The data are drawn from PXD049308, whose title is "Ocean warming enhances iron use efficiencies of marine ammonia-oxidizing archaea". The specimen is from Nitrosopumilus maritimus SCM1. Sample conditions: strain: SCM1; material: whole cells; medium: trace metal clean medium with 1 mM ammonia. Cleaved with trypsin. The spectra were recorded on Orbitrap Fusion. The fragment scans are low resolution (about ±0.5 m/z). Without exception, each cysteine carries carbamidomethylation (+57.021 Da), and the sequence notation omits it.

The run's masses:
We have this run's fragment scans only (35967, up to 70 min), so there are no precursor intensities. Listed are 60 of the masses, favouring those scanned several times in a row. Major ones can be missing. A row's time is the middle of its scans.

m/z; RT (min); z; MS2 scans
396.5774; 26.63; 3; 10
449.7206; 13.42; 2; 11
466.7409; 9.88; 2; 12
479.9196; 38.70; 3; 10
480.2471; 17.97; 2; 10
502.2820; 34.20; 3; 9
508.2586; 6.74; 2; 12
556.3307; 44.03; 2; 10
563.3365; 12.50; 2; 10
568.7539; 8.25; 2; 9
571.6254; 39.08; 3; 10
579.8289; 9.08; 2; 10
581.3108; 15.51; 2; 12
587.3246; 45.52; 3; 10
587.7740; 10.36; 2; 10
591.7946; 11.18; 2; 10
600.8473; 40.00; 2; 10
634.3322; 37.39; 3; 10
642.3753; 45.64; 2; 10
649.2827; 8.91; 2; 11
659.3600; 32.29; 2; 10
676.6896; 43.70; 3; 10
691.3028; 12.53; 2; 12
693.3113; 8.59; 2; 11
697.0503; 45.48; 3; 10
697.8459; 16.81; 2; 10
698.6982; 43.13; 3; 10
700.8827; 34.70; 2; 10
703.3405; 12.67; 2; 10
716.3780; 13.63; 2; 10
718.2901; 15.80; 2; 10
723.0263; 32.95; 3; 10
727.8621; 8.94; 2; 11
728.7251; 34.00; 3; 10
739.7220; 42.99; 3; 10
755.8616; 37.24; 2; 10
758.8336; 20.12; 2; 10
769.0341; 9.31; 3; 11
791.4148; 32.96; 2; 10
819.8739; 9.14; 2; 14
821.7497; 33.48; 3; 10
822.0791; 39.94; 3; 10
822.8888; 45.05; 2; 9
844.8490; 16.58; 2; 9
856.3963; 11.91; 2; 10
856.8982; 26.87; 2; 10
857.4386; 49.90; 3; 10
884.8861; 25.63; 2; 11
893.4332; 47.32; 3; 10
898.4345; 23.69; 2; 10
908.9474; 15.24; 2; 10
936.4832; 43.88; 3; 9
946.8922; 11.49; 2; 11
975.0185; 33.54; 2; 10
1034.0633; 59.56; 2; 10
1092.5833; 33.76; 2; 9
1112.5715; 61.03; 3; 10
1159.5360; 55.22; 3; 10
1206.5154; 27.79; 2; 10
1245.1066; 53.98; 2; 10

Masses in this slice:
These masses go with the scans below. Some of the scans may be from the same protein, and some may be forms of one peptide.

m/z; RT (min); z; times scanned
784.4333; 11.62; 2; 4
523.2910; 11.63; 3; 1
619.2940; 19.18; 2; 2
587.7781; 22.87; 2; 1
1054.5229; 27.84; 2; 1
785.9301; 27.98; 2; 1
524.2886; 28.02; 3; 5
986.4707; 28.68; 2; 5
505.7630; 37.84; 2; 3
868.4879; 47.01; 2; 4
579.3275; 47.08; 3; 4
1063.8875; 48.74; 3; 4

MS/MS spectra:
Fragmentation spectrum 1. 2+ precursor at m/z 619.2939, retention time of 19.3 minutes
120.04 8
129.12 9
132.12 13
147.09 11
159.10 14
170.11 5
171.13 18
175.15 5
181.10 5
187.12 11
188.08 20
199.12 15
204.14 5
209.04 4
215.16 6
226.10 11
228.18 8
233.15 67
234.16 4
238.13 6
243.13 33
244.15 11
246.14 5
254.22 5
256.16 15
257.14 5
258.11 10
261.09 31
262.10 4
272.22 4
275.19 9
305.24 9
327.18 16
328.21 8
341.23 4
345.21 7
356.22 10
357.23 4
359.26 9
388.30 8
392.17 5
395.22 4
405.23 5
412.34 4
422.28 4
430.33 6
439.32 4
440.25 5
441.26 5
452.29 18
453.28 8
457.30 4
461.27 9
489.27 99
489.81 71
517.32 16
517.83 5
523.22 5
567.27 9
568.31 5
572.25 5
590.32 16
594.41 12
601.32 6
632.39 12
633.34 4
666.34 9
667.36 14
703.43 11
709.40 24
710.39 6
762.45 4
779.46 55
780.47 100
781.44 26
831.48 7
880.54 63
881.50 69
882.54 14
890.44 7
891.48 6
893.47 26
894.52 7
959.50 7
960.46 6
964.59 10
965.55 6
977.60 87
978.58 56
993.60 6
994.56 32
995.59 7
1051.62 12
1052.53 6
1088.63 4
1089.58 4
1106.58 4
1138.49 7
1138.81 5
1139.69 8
Assignment: MEPTFDEIQK
Posterior probability: 99%
What each peak is:
* 120.04 = immonium F
* 129.12 = y1-H2O
* 147.09 = y1
* 233.15 = a2
* 243.13 = b2-H2O
* 258.11 = y2-NH3
* 261.09 = b2
* 275.19 = y2
* 388.30 = y3
* 489.27 = y8^2
* 517.32 = y4
* 632.39 = y5
* 633.34 = y5 isotope
* 703.43 = b6-H2O
* 762.45 = y6-NH3
* 779.46 = y6
* 880.54 = y7
* 959.50 = y8-H2O
* 977.60 = y8
* 978.58 = y8 isotope
* 1088.63 = y9-H2O
* 1106.58 = y9

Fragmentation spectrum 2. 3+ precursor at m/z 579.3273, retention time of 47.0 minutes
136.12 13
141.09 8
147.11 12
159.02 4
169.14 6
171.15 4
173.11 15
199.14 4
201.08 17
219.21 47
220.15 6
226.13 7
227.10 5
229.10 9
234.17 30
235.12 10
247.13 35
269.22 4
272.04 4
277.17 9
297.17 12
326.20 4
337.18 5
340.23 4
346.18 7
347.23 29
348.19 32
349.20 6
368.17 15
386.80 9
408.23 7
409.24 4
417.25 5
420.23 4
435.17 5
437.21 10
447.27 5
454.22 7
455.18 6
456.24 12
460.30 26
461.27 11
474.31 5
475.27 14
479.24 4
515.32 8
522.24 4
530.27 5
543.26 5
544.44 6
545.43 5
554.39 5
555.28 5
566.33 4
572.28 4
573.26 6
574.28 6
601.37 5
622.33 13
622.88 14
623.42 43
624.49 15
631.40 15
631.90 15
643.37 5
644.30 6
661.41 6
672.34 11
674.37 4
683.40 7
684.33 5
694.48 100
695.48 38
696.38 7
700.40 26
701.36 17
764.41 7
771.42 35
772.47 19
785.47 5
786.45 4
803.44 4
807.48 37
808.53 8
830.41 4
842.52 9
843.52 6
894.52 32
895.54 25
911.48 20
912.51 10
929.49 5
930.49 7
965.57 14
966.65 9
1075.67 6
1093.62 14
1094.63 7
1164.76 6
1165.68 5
Assignment: FVVEPAGAASLAYLISK
Posterior probability: 99%
What each peak is:
* 136.12 = immonium Y
* 147.11 = y1
* 219.21 = a2
* 229.10 = b2-H2O
* 234.17 = y2
* 247.13 = b2
* 346.18 = b3
* 347.23 = y3
* 348.19 = y6^2
* 456.24 = b10-H2O^2
* 460.30 = y4
* 475.27 = b4
* 554.39 = b5-H2O
* 572.28 = b5
* 622.33 = y13-H2O^2
* 623.42 = y5
* 624.49 = y5 isotope
* 631.40 = y13^2
* 643.37 = b6
* 672.34 = a7
* 694.48 = y6
* 700.40 = b7
* 771.42 = b8
* 772.47 = b8 isotope
* 807.48 = y7
* 808.53 = y7 isotope
* 842.52 = b9
* 894.52 = y8
* 911.48 = b10-H2O
* 912.51 = b10-H2O isotope
* 929.49 = b10
* 965.57 = y9
* 966.65 = y9 isotope
* 1093.62 = y11
* 1094.63 = y11 isotope
* 1164.76 = y12
* 1165.68 = y12 isotope

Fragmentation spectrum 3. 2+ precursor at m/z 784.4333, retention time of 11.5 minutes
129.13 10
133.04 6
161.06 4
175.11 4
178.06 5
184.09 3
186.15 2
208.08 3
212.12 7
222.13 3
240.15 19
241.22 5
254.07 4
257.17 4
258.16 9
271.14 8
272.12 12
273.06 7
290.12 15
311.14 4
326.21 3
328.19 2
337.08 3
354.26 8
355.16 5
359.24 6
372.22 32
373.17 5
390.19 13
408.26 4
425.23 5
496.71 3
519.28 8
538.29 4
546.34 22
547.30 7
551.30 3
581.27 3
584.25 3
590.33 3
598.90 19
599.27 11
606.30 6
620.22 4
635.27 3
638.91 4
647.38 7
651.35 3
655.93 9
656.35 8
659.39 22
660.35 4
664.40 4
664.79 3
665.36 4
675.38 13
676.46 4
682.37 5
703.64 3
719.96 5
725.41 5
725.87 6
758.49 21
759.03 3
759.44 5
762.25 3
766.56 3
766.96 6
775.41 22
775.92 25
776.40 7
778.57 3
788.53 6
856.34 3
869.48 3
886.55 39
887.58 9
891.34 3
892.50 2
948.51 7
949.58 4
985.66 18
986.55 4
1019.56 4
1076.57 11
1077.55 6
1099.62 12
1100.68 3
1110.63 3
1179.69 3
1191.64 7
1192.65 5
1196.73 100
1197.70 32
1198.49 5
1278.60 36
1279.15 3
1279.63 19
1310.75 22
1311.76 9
Assignment: EKNPNVQVIGVQSR
Posterior probability: 99%
What each peak is:
* 175.11 = y1
* 240.15 = b2-H2O
* 258.16 = b2
* 354.26 = b3-H2O
* 372.22 = b3
* 390.19 = y3
* 546.34 = y5
* 547.30 = y5 isotope
* 598.90 = y11^2
* 655.93 = y12^2
* 659.39 = y6
* 660.35 = y6 isotope
* 664.40 = b6-H2O
* 665.36 = b6-NH3
* 682.37 = b6
* 719.96 = y13^2
* 758.49 = y7
* 775.41 = precursor-H2O^2
* 869.48 = y8-NH3
* 886.55 = y8
* 887.58 = y8 isotope
* 985.66 = y9
* 986.55 = y9 isotope
* 1099.62 = y10
* 1100.68 = y10 isotope
* 1179.69 = y11-NH3
* 1196.73 = y11
* 1197.70 = y11 isotope
* 1310.75 = y12
* 1311.76 = y12 isotope

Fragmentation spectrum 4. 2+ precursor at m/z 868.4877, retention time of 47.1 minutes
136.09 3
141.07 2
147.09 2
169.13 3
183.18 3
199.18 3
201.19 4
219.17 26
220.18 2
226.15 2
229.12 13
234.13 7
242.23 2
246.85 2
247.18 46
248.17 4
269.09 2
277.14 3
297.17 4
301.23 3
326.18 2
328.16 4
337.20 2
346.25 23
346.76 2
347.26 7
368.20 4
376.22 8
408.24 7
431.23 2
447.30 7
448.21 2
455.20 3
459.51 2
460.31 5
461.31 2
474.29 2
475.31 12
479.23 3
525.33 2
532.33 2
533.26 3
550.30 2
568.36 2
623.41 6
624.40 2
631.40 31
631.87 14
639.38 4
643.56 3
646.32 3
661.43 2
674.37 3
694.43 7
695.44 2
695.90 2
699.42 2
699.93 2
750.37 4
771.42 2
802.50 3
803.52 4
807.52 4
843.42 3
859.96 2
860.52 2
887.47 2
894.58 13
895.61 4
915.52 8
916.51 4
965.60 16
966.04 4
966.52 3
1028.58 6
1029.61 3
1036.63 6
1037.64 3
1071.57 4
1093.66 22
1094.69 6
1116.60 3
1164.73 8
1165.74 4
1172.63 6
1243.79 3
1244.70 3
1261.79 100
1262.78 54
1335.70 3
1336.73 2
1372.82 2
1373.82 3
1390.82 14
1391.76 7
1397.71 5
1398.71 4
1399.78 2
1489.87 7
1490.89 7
Same neutral mass as scan 2, at another charge and at about the same time. Recurring here: that scan's y5, y6, y7, y8, y9, y11, y12 and y13^2.
Assignment: FVVEPAGAASLAYLISK
Posterior probability: 99%
What each peak is:
* 136.09 = immonium Y
* 147.09 = y1
* 219.17 = a2
* 229.12 = b2-H2O
* 234.13 = y2
* 247.18 = b2
* 328.16 = b3-H2O
* 346.25 = b3
* 347.26 = y3
* 447.30 = a4
* 460.31 = y4
* 475.31 = b4
* 623.41 = y5
* 624.40 = y5 isotope
* 631.40 = y13^2
* 694.43 = y6
* 695.44 = y6 isotope
* 695.90 = y14^2
* 771.42 = b8
* 807.52 = y7
* 894.58 = y8
* 895.61 = y8 isotope
* 965.60 = y9
* 1036.63 = y10
* 1037.64 = y10 isotope
* 1093.66 = y11
* 1094.69 = y11 isotope
* 1164.73 = y12
* 1165.74 = y12 isotope
* 1243.79 = y13-H2O
* 1244.70 = y13-NH3
* 1261.79 = y13
* 1262.78 = y13 isotope
* 1372.82 = y14-H2O
* 1373.82 = y14-NH3
* 1390.82 = y14
* 1391.76 = y14 isotope
* 1489.87 = y15
* 1490.89 = y15 isotope

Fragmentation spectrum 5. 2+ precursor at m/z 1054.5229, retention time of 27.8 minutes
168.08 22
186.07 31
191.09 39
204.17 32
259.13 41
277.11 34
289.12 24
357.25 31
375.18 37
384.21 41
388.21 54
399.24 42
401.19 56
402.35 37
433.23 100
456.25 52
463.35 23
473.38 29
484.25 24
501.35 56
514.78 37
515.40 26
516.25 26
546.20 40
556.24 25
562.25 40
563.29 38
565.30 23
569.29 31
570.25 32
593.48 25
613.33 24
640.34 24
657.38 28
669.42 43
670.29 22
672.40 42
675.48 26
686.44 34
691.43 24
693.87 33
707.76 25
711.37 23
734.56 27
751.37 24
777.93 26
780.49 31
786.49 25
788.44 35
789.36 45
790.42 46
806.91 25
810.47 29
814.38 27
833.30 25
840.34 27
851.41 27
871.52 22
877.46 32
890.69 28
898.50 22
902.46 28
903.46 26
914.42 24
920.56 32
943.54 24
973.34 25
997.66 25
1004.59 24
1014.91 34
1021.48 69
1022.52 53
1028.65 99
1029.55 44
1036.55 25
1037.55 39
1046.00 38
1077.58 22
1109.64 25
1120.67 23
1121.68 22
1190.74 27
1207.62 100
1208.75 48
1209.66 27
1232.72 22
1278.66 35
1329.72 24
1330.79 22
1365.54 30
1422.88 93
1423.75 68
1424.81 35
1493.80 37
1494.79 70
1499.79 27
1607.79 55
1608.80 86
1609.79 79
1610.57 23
Assignment: LSSNVNAGSASVTMNLETQGK
Posterior probability: 99%
What each peak is:
* 186.07 = y2-H2O
* 204.17 = y2
* 384.21 = b4-H2O
* 433.23 = y4
* 473.38 = a5
* 484.25 = b5-NH3
* 501.35 = b5
* 562.25 = y5
* 657.38 = y6-H2O
* 675.48 = y6
* 686.44 = b7
* 789.36 = y7
* 902.46 = y8-H2O
* 920.56 = y8
* 1021.48 = y9
* 1022.52 = y9 isotope
* 1120.67 = y10
* 1207.62 = y11
* 1208.75 = y11 isotope
* 1278.66 = y12
* 1365.54 = y13
* 1422.88 = y14
* 1423.75 = y14 isotope
* 1493.80 = y15
* 1607.79 = y16

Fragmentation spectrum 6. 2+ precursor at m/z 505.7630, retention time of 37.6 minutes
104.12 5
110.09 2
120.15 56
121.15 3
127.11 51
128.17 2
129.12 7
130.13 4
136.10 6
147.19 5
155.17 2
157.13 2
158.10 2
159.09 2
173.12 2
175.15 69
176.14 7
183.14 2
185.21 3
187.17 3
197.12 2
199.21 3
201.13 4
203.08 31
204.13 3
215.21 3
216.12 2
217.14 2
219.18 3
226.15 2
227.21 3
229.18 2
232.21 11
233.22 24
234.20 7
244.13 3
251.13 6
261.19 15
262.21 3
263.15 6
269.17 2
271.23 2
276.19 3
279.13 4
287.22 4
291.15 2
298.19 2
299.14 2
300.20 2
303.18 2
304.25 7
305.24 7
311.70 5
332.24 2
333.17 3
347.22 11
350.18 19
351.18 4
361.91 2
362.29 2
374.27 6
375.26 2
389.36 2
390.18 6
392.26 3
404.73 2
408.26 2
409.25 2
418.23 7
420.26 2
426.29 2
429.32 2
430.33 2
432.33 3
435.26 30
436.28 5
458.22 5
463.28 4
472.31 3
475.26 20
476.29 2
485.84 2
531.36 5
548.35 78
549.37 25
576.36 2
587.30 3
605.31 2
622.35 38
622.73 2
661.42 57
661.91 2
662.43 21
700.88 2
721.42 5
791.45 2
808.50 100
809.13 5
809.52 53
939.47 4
Assignment: AMFLLMER
Posterior probability: 99%
What each peak is:
* 104.12 = immonium M
* 120.15 = immonium F
* 157.13 = y1-H2O
* 175.15 = y1 or a2
* 185.21 = b2-H2O
* 203.08 = b2
* 287.22 = y2-NH3
* 304.25 = y2
* 332.24 = b3-H2O
* 350.18 = b3
* 351.18 = b3 isotope
* 418.23 = y3-NH3
* 435.26 = y3
* 436.28 = y3 isotope
* 463.28 = b4
* 548.35 = y4
* 549.37 = y4 isotope
* 576.36 = b5
* 661.42 = y5
* 791.45 = y6-NH3
* 808.50 = y6
* 939.47 = y7

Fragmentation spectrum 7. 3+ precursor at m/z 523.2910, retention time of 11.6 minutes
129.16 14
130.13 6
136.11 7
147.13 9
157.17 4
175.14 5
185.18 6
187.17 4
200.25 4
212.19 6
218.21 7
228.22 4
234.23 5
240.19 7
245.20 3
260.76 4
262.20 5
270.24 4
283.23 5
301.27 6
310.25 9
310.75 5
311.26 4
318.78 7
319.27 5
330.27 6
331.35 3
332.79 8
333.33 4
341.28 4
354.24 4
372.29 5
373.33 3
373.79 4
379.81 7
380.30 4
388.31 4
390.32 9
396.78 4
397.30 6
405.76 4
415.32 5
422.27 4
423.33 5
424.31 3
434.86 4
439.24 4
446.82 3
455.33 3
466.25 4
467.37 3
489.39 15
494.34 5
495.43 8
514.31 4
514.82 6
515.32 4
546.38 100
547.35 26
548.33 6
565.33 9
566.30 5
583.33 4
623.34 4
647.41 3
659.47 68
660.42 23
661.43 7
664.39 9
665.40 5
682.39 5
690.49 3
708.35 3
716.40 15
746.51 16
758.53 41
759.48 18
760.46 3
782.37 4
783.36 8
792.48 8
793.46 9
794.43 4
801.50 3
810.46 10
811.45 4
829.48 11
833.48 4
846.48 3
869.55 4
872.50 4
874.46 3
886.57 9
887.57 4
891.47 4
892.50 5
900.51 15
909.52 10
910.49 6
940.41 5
Same neutral mass as scan 3, at another charge and at about the same time. Recurring here: that scan's b6, y1, y3, y5, y6, y7 and y8.
Assignment: EKNPNVQVIGVQSR
Posterior probability: 99%
What each peak is:
* 175.14 = y1
* 240.19 = b2-H2O
* 262.20 = y2
* 354.24 = b3-H2O
* 379.81 = y7^2
* 390.32 = y3
* 489.39 = y4
* 546.38 = y5
* 547.35 = y5 isotope
* 565.33 = b5-H2O
* 583.33 = b5
* 659.47 = y6
* 660.42 = y6 isotope
* 664.39 = b6-H2O
* 682.39 = b6
* 758.53 = y7
* 759.48 = y7 isotope
* 793.46 = b7-NH3
* 794.43 = b7-NH3 isotope
* 810.46 = b7
* 811.45 = b7 isotope
* 886.57 = y8
* 887.57 = y8 isotope
* 909.52 = b8
* 910.49 = b8 isotope

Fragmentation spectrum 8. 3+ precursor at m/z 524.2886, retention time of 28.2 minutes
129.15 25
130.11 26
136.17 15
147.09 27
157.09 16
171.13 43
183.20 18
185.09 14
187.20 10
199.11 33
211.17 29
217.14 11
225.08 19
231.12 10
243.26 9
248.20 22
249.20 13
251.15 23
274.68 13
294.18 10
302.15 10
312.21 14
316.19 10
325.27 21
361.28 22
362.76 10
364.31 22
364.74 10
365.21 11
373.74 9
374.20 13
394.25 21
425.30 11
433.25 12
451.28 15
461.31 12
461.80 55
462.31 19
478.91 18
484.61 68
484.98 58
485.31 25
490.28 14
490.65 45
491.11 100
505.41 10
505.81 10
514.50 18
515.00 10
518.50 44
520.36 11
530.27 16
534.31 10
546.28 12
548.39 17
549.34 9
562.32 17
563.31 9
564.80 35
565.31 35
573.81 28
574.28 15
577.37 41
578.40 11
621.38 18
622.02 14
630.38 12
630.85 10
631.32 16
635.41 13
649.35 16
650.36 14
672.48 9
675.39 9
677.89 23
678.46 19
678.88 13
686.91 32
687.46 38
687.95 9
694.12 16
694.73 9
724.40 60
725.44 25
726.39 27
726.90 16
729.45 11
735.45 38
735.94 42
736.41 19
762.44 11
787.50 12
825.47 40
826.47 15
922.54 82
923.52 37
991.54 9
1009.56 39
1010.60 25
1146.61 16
Assignment: TPLIHSPTFSELTK
Posterior probability: 99%
What each peak is:
* 129.15 = y1-H2O
* 130.11 = y1-NH3
* 147.09 = y1
* 171.13 = a2
* 199.11 = b2
* 231.12 = y2-NH3
* 248.20 = y2
* 294.18 = b3-H2O
* 312.21 = b3
* 325.27 = b6^2
* 361.28 = y3
* 373.74 = b7^2
* 425.30 = b4
* 461.80 = y8^2
* 490.28 = y4
* 490.65 = y13^3
* 505.41 = y9^2
* 518.50 = precursor-H2O^3
* 562.32 = b5
* 573.81 = y10^2
* 577.37 = y5
* 578.40 = y5 isotope
* 621.38 = a6 or y11-H2O^2
* 630.38 = y11^2
* 649.35 = b6
* 686.91 = y12^2
* 724.40 = y6
* 725.44 = y6 isotope
* 735.45 = y13^2
* 825.47 = y7
* 826.47 = y7 isotope
* 922.54 = y8
* 923.52 = y8 isotope
* 1009.56 = y9
* 1010.60 = y9 isotope
* 1146.61 = y10

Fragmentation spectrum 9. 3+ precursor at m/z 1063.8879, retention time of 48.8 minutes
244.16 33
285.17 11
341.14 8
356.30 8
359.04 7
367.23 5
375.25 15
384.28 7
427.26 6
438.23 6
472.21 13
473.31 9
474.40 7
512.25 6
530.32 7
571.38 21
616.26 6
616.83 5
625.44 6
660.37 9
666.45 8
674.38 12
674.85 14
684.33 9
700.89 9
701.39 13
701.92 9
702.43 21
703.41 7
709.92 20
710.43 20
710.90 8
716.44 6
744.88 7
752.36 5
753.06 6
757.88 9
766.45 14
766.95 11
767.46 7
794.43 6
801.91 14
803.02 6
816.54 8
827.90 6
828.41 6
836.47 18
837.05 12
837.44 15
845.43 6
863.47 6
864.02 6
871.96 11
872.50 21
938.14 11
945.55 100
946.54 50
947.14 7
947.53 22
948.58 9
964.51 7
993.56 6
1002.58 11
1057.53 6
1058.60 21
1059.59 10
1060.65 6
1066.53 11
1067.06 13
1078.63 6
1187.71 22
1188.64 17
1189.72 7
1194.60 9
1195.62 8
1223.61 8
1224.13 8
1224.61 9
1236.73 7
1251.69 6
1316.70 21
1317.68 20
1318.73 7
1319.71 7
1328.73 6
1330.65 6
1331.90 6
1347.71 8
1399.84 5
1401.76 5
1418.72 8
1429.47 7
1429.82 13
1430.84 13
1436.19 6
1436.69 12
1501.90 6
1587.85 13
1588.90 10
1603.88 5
Assignment: QGVVAASAGNHAQGVALASALEEIPCTIVMPK
Posterior probability: 99%
What each peak is:
* 244.16 = y2
* 285.17 = b3
* 356.30 = a4
* 367.23 = b4-NH3
* 375.25 = y3
* 384.28 = b4
* 438.23 = b5-NH3
* 666.45 = b8-H2O
* 674.38 = b15^2
* 684.33 = b8
* 700.89 = b16-H2O^2
* 709.92 = b16^2
* 766.45 = b17^2
* 794.43 = y14^2
* 801.91 = b18^2
* 836.47 = b19-H2O^2 or y24^3
* 845.43 = b19^2
* 871.96 = b20-H2O^2
* 945.55 = y8
* 946.54 = y8 isotope
* 964.51 = a11
* 1058.60 = y9
* 1059.59 = y9 isotope
* 1066.53 = b23^2
* 1187.71 = y10
* 1188.64 = y10 isotope
* 1251.69 = b26^2
* 1316.70 = y11
* 1317.68 = y11 isotope
* 1319.71 = a15
* 1330.65 = b15-NH3
* 1347.71 = b15
* 1401.76 = b16-NH3
* 1418.72 = b16
* 1429.82 = y12
* 1430.84 = y12 isotope
* 1587.85 = y14
* 1588.90 = y14 isotope

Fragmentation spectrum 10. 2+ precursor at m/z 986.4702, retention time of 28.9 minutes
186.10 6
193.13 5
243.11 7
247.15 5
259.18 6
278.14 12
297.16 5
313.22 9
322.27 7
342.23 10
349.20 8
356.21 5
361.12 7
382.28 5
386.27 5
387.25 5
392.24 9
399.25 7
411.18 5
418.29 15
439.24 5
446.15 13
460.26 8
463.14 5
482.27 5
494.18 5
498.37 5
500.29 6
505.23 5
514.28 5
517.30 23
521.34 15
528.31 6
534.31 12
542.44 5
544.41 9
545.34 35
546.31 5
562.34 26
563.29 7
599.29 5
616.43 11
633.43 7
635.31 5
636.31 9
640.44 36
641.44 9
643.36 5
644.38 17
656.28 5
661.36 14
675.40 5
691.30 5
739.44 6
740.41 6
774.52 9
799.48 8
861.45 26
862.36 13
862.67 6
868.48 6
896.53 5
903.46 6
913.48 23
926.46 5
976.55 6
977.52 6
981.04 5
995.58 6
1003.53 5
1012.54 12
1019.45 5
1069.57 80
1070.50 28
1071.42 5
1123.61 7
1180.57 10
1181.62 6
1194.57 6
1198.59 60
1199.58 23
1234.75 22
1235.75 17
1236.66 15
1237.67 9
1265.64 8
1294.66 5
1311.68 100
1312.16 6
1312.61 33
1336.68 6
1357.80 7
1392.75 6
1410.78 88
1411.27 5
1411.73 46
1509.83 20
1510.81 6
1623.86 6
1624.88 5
Assignment: GYGANVVLEGVNYDESSAK
Posterior probability: 99%
What each peak is:
* 193.13 = a2
* 278.14 = b3
* 349.20 = b4
* 392.24 = y4
* 446.15 = b5-NH3
* 463.14 = b5
* 521.34 = y5
* 534.31 = a6
* 544.41 = b6-H2O
* 545.34 = b6-NH3
* 546.31 = b6-NH3 isotope
* 562.34 = b6
* 563.29 = b6 isotope
* 633.43 = a7
* 636.31 = y6
* 643.36 = b7-H2O
* 644.38 = b7-NH3
* 661.36 = b7
* 774.52 = b8
* 799.48 = y7
* 896.53 = y8-NH3
* 903.46 = b9
* 913.48 = y8
* 977.52 = precursor-H2O^2
* 995.58 = y9-NH3
* 1012.54 = y9
* 1069.57 = y10
* 1070.50 = y10 isotope
* 1180.57 = y11-H2O
* 1198.59 = y11
* 1199.58 = y11 isotope
* 1294.66 = y12-NH3
* 1311.68 = y12
* 1336.68 = b13
* 1392.75 = y13-H2O
* 1410.78 = y13
* 1509.83 = y14
* 1510.81 = y14 isotope
* 1623.86 = y15
* 1624.88 = y15 isotope

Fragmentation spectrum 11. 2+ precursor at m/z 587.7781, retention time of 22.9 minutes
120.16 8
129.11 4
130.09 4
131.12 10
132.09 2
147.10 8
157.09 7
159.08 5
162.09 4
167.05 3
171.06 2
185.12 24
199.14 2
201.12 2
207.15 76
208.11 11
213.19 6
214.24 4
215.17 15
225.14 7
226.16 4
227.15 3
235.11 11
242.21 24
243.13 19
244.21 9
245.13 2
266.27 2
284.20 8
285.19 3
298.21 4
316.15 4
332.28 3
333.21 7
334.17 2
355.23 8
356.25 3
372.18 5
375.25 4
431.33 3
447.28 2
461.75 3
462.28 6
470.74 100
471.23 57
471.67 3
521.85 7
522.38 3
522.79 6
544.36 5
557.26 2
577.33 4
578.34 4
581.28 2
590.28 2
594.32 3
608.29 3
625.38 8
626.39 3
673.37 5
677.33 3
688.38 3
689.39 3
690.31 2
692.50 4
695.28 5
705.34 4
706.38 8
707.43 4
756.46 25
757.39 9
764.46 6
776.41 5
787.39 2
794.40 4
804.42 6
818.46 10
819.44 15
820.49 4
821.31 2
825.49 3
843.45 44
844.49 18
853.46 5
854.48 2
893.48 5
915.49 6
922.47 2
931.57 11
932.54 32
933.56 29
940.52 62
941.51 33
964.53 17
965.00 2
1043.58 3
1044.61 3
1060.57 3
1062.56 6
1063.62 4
Assignment: SFPSMYESVK
Posterior probability: 99%
What each peak is:
* 120.16 = immonium F
* 129.11 = y1-H2O
* 147.10 = y1
* 207.15 = a2
* 235.11 = b2
* 332.28 = b3
* 333.21 = y3
* 462.28 = y4
* 470.74 = y8^2
* 625.38 = y5
* 626.39 = y5 isotope
* 695.28 = b6-H2O
* 756.46 = y6
* 757.39 = y6 isotope
* 843.45 = y7
* 844.49 = y7 isotope
* 922.47 = y8-H2O
* 940.52 = y8
* 941.51 = y8 isotope

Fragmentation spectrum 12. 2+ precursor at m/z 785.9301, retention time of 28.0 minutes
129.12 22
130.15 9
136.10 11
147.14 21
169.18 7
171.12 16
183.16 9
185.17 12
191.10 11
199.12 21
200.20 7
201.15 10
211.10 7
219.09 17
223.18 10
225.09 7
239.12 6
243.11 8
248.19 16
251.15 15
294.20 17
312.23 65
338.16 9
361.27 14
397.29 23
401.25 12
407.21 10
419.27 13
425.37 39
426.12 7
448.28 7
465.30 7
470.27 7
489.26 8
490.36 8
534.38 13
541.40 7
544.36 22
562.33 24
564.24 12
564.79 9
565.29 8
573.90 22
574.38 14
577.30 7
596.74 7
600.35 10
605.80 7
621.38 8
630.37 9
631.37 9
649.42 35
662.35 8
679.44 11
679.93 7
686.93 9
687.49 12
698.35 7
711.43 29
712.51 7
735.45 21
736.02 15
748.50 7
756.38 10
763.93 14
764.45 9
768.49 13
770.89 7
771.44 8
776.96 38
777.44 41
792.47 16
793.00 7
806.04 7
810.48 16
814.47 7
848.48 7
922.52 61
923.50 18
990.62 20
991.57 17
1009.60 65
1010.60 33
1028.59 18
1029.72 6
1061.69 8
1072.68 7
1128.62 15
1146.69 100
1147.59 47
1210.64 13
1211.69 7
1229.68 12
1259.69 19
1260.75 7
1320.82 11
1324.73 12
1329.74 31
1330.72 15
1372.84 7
Same neutral mass as scan 8, in a different charge state and at about the same time. Recurring here: that scan's y5, y8, y9, y10, y10^2, y11^2, y12^2 and y13^2.
Assignment: TPLIHSPTFSELTK
Posterior probability: 99%
What each peak is:
* 129.12 = y1-H2O
* 147.14 = y1
* 171.12 = a2
* 199.12 = b2
* 248.19 = y2
* 294.20 = b3-H2O
* 312.23 = b3
* 361.27 = y3
* 397.29 = a4
* 407.21 = b4-H2O
* 425.37 = b4
* 490.36 = y4
* 534.38 = a5
* 541.40 = b10^2
* 544.36 = b5-H2O
* 562.33 = b5
* 573.90 = y10^2
* 577.30 = y5
* 605.80 = b11^2
* 621.38 = a6
* 630.37 = y11^2
* 631.37 = b6-H2O
* 649.42 = b6
* 662.35 = b12^2
* 686.93 = y12^2
* 735.45 = y13^2
* 776.96 = precursor-H2O^2
* 922.52 = y8
* 923.50 = y8 isotope
* 1009.60 = y9
* 1010.60 = y9 isotope
* 1128.62 = y10-H2O
* 1146.69 = y10
* 1147.59 = y10 isotope
* 1210.64 = b11
* 1211.69 = b11 isotope
* 1259.69 = y11
* 1260.75 = y11 isotope
* 1372.84 = y12

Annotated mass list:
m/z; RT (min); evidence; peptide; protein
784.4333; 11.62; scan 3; EKNPNVQVIGVQSR; threonine ammonia-lyase (A9A5N3)
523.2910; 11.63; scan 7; EKNPNVQVIGVQSR; threonine ammonia-lyase (A9A5N3)
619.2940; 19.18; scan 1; MEPTFDEIQK; threonine ammonia-lyase (A9A5N3)
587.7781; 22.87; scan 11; SFPSMYESVK; threonine ammonia-lyase (A9A5N3)
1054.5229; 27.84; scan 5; LSSNVNAGSASVTMNLETQGK; threonine ammonia-lyase (A9A5N3)
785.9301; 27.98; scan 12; TPLIHSPTFSELTK; threonine ammonia-lyase (A9A5N3)
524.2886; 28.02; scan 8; TPLIHSPTFSELTK; threonine ammonia-lyase (A9A5N3)
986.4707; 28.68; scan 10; GYGANVVLEGVNYDESSAK; threonine ammonia-lyase (A9A5N3)
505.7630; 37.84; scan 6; AMFLLMER; threonine ammonia-lyase (A9A5N3)
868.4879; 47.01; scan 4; FVVEPAGAASLAYLISK; threonine ammonia-lyase (A9A5N3)
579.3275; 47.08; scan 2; FVVEPAGAASLAYLISK; threonine ammonia-lyase (A9A5N3)
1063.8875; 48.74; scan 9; QGVVAASAGNHAQGVALASALEEIPCTIVMPK; threonine ammonia-lyase (A9A5N3)

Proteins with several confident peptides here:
- Scans 1, 2, 3, 4, 5, 6, 7, 8, 9, 10, 11 and 12: 9 peptides of threonine ammonia-lyase (Nmar_0848, A9A5N3). These scans cover residues 1-10, 22-35, 70-101, 113-131, 192-215, 263-270, 273-289 and 361-381 of its 402 residues.